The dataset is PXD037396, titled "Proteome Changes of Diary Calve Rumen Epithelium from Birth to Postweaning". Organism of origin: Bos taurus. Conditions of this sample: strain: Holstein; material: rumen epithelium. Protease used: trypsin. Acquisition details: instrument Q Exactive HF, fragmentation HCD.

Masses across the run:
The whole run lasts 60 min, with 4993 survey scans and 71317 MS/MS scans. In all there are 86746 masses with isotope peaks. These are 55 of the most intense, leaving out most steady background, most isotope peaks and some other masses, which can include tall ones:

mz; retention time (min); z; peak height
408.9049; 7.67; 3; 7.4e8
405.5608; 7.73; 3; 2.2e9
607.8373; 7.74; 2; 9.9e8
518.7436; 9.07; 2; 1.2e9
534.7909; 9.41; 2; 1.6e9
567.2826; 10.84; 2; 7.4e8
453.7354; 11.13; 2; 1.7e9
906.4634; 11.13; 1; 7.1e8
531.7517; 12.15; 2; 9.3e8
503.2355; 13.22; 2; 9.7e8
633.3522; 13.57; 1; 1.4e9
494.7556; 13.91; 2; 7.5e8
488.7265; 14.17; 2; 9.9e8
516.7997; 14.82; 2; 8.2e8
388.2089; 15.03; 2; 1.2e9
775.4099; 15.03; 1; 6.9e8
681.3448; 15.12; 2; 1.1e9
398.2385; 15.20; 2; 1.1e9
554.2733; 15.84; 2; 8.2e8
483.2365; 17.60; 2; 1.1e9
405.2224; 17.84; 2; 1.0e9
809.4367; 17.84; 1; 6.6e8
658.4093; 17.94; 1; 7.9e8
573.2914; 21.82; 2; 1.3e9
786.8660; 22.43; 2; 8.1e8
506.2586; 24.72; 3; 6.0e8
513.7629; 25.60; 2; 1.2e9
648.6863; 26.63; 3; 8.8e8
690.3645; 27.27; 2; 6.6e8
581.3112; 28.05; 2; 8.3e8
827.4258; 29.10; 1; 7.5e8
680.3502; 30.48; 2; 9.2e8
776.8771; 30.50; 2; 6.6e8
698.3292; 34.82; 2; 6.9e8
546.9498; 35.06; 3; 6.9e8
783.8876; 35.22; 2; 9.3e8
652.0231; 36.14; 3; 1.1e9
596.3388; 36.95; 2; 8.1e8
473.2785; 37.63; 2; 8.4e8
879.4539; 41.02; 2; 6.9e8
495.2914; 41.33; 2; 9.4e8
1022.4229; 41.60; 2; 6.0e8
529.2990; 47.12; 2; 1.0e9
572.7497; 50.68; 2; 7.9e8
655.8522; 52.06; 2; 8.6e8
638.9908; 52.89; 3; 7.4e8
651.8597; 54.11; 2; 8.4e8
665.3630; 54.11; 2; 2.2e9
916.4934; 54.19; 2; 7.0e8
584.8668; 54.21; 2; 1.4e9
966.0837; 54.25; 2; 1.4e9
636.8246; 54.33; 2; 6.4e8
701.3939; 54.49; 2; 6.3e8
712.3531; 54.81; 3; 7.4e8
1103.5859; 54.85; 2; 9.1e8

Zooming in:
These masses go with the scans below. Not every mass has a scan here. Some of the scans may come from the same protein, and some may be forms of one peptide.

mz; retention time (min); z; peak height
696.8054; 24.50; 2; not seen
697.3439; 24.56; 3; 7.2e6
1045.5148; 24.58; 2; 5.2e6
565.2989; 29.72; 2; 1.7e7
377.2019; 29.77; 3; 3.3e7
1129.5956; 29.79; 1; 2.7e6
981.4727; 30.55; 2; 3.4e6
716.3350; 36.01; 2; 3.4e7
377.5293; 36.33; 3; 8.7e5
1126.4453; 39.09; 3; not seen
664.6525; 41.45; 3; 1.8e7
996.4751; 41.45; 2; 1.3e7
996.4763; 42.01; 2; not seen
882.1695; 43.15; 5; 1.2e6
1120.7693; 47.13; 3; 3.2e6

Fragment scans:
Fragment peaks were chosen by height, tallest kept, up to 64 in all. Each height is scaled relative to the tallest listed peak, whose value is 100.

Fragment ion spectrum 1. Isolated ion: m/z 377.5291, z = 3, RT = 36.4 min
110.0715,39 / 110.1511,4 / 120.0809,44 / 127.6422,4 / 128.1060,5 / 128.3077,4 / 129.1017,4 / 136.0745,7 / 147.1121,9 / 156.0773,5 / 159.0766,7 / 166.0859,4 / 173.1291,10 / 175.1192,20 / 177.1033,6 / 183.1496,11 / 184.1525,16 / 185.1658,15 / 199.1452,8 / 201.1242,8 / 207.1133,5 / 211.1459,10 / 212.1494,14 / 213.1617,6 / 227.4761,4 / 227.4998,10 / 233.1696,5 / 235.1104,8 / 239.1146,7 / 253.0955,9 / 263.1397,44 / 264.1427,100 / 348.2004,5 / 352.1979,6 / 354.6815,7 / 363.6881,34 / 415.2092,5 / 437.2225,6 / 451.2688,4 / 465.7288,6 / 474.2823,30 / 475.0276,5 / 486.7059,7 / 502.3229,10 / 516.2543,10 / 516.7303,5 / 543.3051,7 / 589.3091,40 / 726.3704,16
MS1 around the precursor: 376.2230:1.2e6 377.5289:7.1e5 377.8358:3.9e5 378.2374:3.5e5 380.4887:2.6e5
Interpretation: VTGFHN(deam)WIR
Chance of being right: 0.99
From: Uridylate-specific endoribonuclease (ENDOU, A6QLQ8)
Peak annotations: 110.0715 (imm. H), 120.0809 (imm. F), 159.0766 (TG internal), 173.1291 (a2), 175.1192 (y1), 201.1242 (b2), 253.0955 (HN(deam) internal), 363.6881 (y5²⁺), 437.2225 (y6²⁺), 465.7288 (y7²⁺), 474.2823 (y3), 516.2543 (y8²⁺), 589.3091 (y4), 726.3704 (y5)

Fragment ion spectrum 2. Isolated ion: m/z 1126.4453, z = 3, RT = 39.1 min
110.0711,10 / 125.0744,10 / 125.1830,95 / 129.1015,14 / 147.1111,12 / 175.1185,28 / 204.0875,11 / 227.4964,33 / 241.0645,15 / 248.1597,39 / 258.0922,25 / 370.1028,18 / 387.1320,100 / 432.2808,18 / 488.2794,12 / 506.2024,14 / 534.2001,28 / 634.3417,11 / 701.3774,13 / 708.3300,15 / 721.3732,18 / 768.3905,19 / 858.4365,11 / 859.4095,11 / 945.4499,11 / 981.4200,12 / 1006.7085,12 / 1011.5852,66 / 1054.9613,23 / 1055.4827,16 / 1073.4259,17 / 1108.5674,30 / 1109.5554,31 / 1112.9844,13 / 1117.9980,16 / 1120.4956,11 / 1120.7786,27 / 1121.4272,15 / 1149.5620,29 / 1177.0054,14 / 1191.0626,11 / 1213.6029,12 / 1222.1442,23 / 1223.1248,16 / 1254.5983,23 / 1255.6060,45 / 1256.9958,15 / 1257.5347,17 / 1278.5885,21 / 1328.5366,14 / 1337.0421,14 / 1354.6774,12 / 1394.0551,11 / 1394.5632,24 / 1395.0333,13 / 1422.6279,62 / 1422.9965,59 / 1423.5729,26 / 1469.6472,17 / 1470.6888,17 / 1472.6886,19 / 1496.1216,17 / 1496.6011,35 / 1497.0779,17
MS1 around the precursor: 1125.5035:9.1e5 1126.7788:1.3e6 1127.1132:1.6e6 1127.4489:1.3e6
Interpretation: C(cam)PEFGNC(cam)C(cam)EDFESLC(cam)GHEGFSHSSDAITK
Chance of being right: 0.99
From: Uridylate-specific endoribonuclease (ENDOU, A6QLQ8)
Peak annotations: 110.0711 (imm. H), 129.1015 (y1-H2O), 147.1111 (y1), 248.1597 (y2), 258.0922 (b2), 387.1320 (b3), 432.2808 (y4), 506.2024 (a4), 534.2001 (b4), 634.3417 (y6), 708.3300 (y13²⁺), 721.3732 (y7), 858.4365 (y8), 945.4499 (y9), 981.4200 (y18²⁺), 1054.9613 (y19²⁺), 1120.7786 (precursor-NH3³⁺), 1149.5620 (y11), 1177.0054 (y21²⁺), 1256.9958 (y22²⁺), 1278.5885 (y12), 1328.5366 (y23-NH3²⁺), 1337.0421 (y23²⁺), 1394.0551 (y24²⁺), 1394.5632 (y24²⁺ 13C), 1472.6886 (y14), 1496.1216 (y26²⁺)

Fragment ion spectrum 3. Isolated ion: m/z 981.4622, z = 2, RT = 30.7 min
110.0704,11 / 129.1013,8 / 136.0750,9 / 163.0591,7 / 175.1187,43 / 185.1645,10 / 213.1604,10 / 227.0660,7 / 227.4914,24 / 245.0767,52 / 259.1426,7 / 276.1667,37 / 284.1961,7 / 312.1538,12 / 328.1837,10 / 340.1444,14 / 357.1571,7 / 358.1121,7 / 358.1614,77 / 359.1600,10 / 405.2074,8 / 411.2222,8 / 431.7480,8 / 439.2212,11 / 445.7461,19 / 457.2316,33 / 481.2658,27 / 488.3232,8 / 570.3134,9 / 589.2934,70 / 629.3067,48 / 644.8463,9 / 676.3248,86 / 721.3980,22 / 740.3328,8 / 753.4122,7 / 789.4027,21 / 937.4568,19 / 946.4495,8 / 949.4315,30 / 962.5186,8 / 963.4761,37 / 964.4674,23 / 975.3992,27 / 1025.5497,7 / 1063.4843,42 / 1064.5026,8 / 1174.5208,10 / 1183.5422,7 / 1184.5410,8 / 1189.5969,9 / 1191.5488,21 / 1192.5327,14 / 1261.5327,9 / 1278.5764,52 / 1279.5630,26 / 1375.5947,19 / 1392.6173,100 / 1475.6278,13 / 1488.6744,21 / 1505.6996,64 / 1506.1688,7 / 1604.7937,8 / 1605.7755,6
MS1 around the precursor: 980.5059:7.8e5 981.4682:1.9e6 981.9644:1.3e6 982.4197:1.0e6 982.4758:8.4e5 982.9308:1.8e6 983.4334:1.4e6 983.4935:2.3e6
Interpretation: EDIVLNSQNC(cam)ISPSETR
Chance of being right: 0.99
From: Uridylate-specific endoribonuclease (ENDOU, A6QLQ8)
Peak annotations: 175.1187 (y1), 185.1645 (IV-CO internal), 213.1604 (IV internal), 227.0660 (b2-H2O), 245.0767 (b2), 259.1426 (y2-NH3), 276.1667 (y2), 358.1614 (b3), 405.2074 (y3), 439.2212 (b4-H2O), 457.2316 (b4), 570.3134 (b5), 589.2934 (y5), 676.3248 (y6), 789.4027 (y7), 949.4315 (y8), 1063.4843 (y9), 1174.5208 (y10-NH3), 1191.5488 (y10), 1278.5764 (y11), 1375.5947 (y12-NH3), 1392.6173 (y12), 1488.6744 (y13-NH3), 1505.6996 (y13)

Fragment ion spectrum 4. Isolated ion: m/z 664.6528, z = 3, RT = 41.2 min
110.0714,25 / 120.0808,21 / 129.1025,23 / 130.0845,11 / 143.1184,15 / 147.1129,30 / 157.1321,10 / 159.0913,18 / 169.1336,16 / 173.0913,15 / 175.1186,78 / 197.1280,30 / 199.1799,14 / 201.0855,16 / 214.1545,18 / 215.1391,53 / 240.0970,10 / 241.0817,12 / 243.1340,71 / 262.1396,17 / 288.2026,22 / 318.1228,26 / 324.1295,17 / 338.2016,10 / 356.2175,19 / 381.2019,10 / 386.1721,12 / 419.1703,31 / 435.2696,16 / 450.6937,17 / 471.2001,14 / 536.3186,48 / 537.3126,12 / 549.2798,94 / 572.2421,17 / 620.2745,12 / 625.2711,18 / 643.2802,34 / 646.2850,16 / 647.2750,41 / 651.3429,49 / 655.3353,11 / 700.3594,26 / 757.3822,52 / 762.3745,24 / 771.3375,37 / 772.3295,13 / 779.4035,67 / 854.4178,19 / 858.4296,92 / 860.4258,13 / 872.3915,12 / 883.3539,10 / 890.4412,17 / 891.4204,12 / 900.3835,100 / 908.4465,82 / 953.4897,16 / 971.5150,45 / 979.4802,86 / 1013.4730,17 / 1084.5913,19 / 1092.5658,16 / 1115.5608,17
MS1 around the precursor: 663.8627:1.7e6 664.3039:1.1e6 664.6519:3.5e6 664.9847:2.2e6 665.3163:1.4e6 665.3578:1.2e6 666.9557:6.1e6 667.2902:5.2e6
Interpretation: GEHFTAQELAEQDTFLR
Chance of being right: 0.99
From: Uridylate-specific endoribonuclease (ENDOU, A6QLQ8)
Peak annotations: 110.0714 (imm. H), 120.0808 (imm. F), 173.0913 (TA internal), 175.1186 (y1), 201.0855 (AE internal), 215.1391 (EL-CO internal), 243.1340 (EL internal), 288.2026 (y2), 324.1295 (b3), 381.2019 (y6-H2O²⁺), 386.1721 (b7²⁺), 435.2696 (y3), 450.6937 (b8²⁺), 471.2001 (b4), 536.3186 (y4), 572.2421 (b5), 625.2711 (b6-H2O), 643.2802 (b6), 651.3429 (y5), 762.3745 (y6-NH3), 771.3375 (b7), 779.4035 (y6), 872.3915 (a8), 883.3539 (b8-NH3), 890.4412 (y7-H2O), 891.4204 (y7-NH3), 900.3835 (b8), 908.4465 (y7), 979.4802 (y8), 1013.4730 (b9), 1092.5658 (y9)

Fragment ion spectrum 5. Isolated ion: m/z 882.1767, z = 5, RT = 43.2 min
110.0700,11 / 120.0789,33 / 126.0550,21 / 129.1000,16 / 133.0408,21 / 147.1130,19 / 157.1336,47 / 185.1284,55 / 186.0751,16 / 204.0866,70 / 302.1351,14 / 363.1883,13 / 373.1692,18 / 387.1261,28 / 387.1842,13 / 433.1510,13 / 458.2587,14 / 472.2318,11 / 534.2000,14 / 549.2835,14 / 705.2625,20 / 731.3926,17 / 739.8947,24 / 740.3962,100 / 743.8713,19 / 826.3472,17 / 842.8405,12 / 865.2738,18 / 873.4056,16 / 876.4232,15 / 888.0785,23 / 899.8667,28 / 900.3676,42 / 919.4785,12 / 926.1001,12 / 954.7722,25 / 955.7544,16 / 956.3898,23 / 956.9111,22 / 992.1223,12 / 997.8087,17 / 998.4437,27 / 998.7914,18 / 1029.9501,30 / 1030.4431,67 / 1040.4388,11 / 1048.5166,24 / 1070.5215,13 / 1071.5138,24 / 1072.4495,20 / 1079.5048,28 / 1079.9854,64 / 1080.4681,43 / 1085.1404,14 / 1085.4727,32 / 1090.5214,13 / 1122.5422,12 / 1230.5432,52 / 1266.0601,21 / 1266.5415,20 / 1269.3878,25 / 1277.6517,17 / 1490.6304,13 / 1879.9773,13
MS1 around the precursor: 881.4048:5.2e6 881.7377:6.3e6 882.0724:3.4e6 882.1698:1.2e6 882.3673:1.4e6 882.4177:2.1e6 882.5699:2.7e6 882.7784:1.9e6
Compared with scan 2, the neutral mass is about 1029.53 Da heavier. Shared peaks include that scan's b3, b4 and y1.
Interpretation: C(cam)PEFGNC(cam)C(cam)EDFESLC(cam)GHEGFSHSSDAITKEELQSVSEK
Chance of being right: 0.90
From: Uridylate-specific endoribonuclease (ENDOU, A6QLQ8)
Peak annotations: 110.0700 (imm. H), 120.0789 (imm. F), 133.0408 (a1), 147.1130 (y1), 363.1883 (y3), 387.1261 (b3), 387.1842 (KEE internal), 534.2000 (b4), 549.2835 (y5), 705.2625 (b6), 731.3926 (y13²⁺), 888.0785 (y24³⁺), 919.4785 (y8), 954.7722 (y26³⁺), 997.8087 (y27³⁺), 1048.5166 (y9), 1085.1404 (y29³⁺), 1085.4727 (y29³⁺ 13C), 1269.3878 (b10), 1277.6517 (y11)

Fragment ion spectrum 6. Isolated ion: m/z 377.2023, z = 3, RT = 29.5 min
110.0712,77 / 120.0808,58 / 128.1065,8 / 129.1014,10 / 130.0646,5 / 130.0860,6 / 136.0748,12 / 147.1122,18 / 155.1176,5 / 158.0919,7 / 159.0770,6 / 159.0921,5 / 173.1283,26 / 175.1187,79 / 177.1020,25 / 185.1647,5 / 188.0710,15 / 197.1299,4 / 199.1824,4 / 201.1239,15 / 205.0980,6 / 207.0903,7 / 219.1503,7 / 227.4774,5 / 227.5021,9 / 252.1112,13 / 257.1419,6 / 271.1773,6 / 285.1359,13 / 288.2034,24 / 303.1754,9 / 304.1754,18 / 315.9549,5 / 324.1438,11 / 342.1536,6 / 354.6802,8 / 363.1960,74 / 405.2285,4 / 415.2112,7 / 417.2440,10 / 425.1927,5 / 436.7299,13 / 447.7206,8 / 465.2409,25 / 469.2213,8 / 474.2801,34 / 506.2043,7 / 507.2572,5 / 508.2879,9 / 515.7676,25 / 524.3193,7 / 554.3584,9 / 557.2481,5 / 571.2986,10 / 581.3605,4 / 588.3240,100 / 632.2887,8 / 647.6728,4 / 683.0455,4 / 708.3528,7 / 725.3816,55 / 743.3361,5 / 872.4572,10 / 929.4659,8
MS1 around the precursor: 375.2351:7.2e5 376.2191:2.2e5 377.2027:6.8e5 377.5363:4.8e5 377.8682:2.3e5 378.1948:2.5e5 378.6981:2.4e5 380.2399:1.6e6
Relative to scan 1, the neutral mass is about 0.98 Da lighter. The peaks in common include scan 1's b2, y1 and y3. Shifted by that mass, divided by the ion's charge: that scan's y4 to 588.3240, y5 to 725.3816, y5²⁺ to 363.1960, y6²⁺ to 436.7299, y7²⁺ to 465.2409.
Interpretation: VTGFHNWIR
Chance of being right: 0.99
From: Uridylate-specific endoribonuclease (ENDOU, A6QLQ8)
Peak annotations: 110.0712 (imm. H), 120.0808 (imm. F), 158.0919 (y1-NH3), 159.0770 (TG internal), 159.0921 (imm. W), 173.1283 (a2), 175.1187 (y1), 177.1020 (GF-CO internal), 201.1239 (b2), 205.0980 (GF internal), 252.1112 (HN internal), 257.1419 (FH-CO internal), 271.1773 (y2-NH3), 285.1359 (FH internal), 288.2034 (y2), 342.1536 (GFH internal), 354.6802 (y5-NH3²⁺), 363.1960 (y5²⁺), 436.7299 (y6²⁺), 465.2409 (y7²⁺), 474.2801 (y3), 507.2572 (y8-NH3²⁺), 515.7676 (y8²⁺), 571.2986 (y4-NH3), 588.3240 (y4), 708.3528 (y5-NH3), 725.3816 (y5), 872.4572 (y6), 929.4659 (y7)

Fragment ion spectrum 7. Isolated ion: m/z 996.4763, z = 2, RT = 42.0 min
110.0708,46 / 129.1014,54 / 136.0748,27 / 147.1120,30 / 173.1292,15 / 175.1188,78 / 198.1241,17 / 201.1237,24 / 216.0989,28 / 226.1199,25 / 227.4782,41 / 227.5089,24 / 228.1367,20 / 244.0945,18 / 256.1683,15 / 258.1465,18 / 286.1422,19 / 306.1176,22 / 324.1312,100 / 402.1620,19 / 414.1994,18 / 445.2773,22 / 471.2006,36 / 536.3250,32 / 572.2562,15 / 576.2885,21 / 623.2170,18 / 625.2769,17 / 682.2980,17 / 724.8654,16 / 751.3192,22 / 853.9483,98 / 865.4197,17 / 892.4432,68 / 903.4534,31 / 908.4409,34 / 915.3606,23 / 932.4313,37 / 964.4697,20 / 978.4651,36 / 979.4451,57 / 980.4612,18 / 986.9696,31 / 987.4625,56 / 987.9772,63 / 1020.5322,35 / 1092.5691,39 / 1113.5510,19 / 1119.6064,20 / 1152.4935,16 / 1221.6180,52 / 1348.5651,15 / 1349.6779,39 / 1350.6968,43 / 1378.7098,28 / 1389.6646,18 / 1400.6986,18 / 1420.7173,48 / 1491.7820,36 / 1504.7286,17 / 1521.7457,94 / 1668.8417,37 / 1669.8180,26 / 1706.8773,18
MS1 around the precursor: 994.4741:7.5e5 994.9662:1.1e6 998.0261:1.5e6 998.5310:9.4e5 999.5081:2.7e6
Same neutral mass as scan 4, in a different charge state. Recurring here: scan 4's b3, b4, b5, y1, y4, y7 and y9.
Interpretation: GEHFTAQELAEQDTFLR
Chance of being right: 0.99
From: Uridylate-specific endoribonuclease (ENDOU, A6QLQ8)
Peak annotations: 110.0708 (imm. H), 175.1188 (y1), 216.0989 (QD-CO internal), 244.0945 (QD internal), 306.1176 (b3-H2O), 324.1312 (b3), 471.2006 (b4), 536.3250 (y4), 572.2562 (b5), 625.2769 (b6-H2O), 903.4534 (y15²⁺), 908.4409 (y7), 987.4625 (precursor-H2O²⁺), 987.9772 (precursor-NH3²⁺), 1092.5691 (y9), 1221.6180 (y10), 1349.6779 (y11), 1420.7173 (y12), 1504.7286 (y13-NH3), 1521.7457 (y13), 1668.8417 (y14)

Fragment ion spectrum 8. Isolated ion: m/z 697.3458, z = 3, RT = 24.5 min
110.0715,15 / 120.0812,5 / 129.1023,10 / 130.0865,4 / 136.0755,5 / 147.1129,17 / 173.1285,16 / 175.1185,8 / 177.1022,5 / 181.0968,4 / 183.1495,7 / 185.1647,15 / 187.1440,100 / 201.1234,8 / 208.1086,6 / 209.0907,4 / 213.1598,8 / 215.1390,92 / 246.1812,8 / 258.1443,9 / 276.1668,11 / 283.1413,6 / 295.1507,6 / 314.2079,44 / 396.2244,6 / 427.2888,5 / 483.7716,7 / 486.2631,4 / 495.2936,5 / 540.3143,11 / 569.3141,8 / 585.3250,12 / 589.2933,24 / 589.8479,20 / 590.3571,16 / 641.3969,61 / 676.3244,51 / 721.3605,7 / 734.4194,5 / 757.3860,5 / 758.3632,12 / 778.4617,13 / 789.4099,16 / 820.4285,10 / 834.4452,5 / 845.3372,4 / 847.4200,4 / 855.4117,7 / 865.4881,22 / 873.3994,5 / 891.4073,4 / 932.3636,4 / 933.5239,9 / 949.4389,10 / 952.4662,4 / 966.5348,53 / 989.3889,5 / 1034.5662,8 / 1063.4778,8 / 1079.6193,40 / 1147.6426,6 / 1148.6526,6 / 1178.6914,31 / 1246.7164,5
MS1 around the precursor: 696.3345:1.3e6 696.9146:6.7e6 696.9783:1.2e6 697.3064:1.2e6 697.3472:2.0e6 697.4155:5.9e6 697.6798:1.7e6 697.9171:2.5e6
Relative to scan 3, the neutral mass is about 128.11 Da heavier. Shared peaks include that scan's y1, y2, y5, y6, y7, y8 and y9. Shifted by that mass: that scan's b4 to 585.3250 (b5 here).
Interpretation: KEDIVLNSQNC(cam)ISPSETR
Chance of being right: 0.99
From: Uridylate-specific endoribonuclease (ENDOU, A6QLQ8)
Peak annotations: 175.1185 (y1), 258.1443 (b2), 276.1668 (y2), 295.1507 (y5²⁺), 585.3250 (b5), 589.2933 (y5), 676.3244 (y6), 789.4099 (y7), 949.4389 (y8), 1063.4778 (y9)

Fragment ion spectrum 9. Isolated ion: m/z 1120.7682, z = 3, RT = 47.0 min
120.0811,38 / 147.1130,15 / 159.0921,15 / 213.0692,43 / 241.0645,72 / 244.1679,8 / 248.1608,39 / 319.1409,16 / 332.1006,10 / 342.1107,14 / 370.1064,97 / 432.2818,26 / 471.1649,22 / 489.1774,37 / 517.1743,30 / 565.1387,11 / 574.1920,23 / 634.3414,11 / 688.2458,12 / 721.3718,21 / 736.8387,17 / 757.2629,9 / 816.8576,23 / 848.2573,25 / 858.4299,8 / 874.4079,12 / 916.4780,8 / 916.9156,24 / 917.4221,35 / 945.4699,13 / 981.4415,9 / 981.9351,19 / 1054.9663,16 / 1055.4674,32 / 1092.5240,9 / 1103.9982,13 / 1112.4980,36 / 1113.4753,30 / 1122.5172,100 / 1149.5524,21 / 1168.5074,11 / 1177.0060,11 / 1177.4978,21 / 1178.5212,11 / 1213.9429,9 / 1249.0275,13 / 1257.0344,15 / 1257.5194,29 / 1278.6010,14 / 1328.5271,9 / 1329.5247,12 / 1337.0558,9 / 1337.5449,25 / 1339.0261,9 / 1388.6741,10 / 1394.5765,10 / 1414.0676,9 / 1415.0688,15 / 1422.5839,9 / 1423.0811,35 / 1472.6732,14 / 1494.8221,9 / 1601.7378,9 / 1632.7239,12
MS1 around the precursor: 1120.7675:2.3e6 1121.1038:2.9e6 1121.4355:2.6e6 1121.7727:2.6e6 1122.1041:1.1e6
Relative to scan 2, the neutral mass is about 17.03 Da lighter. Shared peaks include scan 2's y9, y11, y12, y14, y18²⁺, y19²⁺, y21²⁺ and y23²⁺. Shifted by that mass: that scan's b2 to 241.0645, b3 to 370.1064, b4 to 517.1743.
Interpretation: C(pyrocam)PEFGNC(cam)C(cam)EDFESLC(cam)GHEGFSHSSDAITK
Chance of being right: 0.75
Other possibilities: anything else (prob. 0.25)
From: Uridylate-specific endoribonuclease (ENDOU, A6QLQ8), if the peptide is right
Peak annotations: 120.0811 (imm. F), 147.1130 (y1), 213.0692 (a2), 241.0645 (b2), 248.1608 (y2), 319.1409 (FGN internal), 332.1006 (GNC(cam) internal), 342.1107 (a3), 370.1064 (b3), 432.2818 (y4), 489.1774 (a4), 517.1743 (b4), 565.1387 (C(cam)C(cam)ED internal), 574.1920 (b5), 634.3414 (y6), 688.2458 (b6), 721.3718 (y7), 736.8387 (y14²⁺), 816.8576 (y15²⁺), 848.2573 (b7), 858.4299 (y8), 916.9156 (y17²⁺), 917.4221 (y17²⁺ 13C), 945.4699 (y9), 981.4415 (y18²⁺), 981.9351 (y18²⁺ 13C), 1054.9663 (y19²⁺), 1055.4674 (y19²⁺ 13C), 1092.5240 (y10), 1112.4980 (y20²⁺), 1149.5524 (y11), 1168.5074 (y21-NH3²⁺), 1177.0060 (y21²⁺), 1177.4978 (y21²⁺ 13C), 1257.0344 (y22²⁺), 1278.6010 (y12), 1328.5271 (y23-NH3²⁺), 1337.0558 (y23²⁺), 1414.0676 (y25-NH3²⁺), 1422.5839 (y25²⁺), 1472.6732 (y14), 1632.7239 (y15)

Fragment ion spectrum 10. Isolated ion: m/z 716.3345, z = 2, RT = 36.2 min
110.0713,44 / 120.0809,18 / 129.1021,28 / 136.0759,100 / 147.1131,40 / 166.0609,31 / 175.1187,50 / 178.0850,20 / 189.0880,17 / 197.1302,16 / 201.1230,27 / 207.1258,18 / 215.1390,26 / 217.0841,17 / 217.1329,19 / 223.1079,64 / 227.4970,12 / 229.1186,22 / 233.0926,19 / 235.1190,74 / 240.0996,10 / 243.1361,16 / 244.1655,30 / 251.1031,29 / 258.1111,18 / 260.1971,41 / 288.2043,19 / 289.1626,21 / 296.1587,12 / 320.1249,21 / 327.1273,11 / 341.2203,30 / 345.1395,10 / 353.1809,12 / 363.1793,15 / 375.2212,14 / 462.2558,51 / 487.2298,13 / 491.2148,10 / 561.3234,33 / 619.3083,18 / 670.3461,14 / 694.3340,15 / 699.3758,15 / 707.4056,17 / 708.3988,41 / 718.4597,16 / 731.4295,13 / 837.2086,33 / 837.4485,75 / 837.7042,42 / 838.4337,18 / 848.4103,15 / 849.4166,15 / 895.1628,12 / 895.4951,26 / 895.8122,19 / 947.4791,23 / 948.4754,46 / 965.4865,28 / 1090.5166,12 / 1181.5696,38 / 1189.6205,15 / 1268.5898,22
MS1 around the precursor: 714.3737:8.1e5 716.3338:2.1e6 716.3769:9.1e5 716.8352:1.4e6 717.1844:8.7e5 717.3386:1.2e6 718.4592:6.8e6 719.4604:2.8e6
Interpretation: YSSEQEFVSDLK
Chance of being right: 0.99
From: Uridylate-specific endoribonuclease (ENDOU, A6QLQ8)
Peak annotations: 120.0809 (imm. F), 129.1021 (y1-H2O), 136.0759 (imm. Y), 147.1131 (y1), 189.0880 (SE-CO internal), 201.1230 (DL-CO internal), 217.0841 (SE internal), 223.1079 (a2), 229.1186 (DL internal), 233.0926 (b2-H2O), 240.0996 (EQ-H2O internal), 251.1031 (b2), 258.1111 (EQ internal), 260.1971 (y2), 320.1249 (b3-H2O), 327.1273 (SEQ-H2O internal), 345.1395 (SEQ internal), 375.2212 (y3), 462.2558 (y4), 561.3234 (y5), 708.3988 (y6), 837.4485 (y7), 947.4791 (y8-H2O), 948.4754 (y8-NH3), 965.4865 (y8), 1181.5696 (y10), 1268.5898 (y11)

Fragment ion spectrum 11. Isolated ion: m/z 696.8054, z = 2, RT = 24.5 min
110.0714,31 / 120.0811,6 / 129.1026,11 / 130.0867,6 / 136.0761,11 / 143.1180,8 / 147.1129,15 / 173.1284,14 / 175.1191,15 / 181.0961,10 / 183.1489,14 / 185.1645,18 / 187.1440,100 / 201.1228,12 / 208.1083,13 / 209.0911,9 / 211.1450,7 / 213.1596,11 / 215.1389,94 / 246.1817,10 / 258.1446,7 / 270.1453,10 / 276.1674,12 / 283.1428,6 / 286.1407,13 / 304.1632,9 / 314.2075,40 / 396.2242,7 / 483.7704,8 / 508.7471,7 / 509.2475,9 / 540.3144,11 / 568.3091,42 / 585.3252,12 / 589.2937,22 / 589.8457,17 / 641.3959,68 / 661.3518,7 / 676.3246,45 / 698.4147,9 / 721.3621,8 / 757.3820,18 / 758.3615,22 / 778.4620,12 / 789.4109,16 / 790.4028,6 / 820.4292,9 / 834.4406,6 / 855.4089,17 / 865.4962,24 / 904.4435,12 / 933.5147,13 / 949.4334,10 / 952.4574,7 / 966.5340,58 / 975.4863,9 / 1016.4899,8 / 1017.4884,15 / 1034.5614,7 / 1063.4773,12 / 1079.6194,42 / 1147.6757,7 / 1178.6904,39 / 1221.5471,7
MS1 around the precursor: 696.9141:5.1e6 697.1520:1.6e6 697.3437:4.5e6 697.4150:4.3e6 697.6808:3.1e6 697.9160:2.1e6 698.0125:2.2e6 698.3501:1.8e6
Compared with scan 3, this peptide measures about 569.31 Da lighter. Shared peaks include scan 3's y1, y2, y5, y6, y7, y8 and y9.
Interpretation: NSQNC(cam)ISPSETR
Chance of being right: 0.90
From: Uridylate-specific endoribonuclease (ENDOU, A6QLQ8)
Peak annotations: 175.1191 (y1), 276.1674 (y2), 589.2937 (y5), 676.3246 (y6), 789.4109 (y7), 949.4334 (y8), 1063.4773 (y9)

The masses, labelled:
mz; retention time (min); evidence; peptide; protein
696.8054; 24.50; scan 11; NSQNC(cam)ISPSETR; ENDOU
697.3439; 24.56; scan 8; KEDIVLNSQNC(cam)ISPSETR; ENDOU
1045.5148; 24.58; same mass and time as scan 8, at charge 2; KEDIVLNSQNC(cam)ISPSETR; ENDOU
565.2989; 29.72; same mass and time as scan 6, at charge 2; VTGFHNWIR; ENDOU
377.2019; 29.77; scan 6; VTGFHNWIR; ENDOU
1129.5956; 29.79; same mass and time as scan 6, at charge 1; VTGFHNWIR; ENDOU
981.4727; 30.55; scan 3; EDIVLNSQNC(cam)ISPSETR; ENDOU
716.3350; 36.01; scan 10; YSSEQEFVSDLK; ENDOU
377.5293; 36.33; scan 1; VTGFHN(deam)WIR; ENDOU
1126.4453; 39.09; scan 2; C(cam)PEFGNC(cam)C(cam)EDFESLC(cam)GHEGFSHSSDAITK; ENDOU
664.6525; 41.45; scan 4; GEHFTAQELAEQDTFLR; ENDOU
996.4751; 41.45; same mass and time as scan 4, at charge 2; GEHFTAQELAEQDTFLR; ENDOU
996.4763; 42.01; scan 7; GEHFTAQELAEQDTFLR; ENDOU
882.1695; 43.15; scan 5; C(cam)PEFGNC(cam)C(cam)EDFESLC(cam)GHEGFSHSSDAITKEELQSVSEK; ENDOU
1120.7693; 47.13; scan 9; C(pyrocam)PEFGNC(cam)C(cam)EDFESLC(cam)GHEGFSHSSDAITK (uncertain); ENDOU, if the peptide is right

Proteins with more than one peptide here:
- Scans 1, 2, 3, 4, 5, 6, 7, 8, 10 and 11: 8 peptides of Uridylate-specific endoribonuclease (ENDOU, A6QLQ8). These scans cover residues 112-149, 160-177, 218-234, 255-266 and 298-306 of its 413 residues. Scan 9 may belong here too.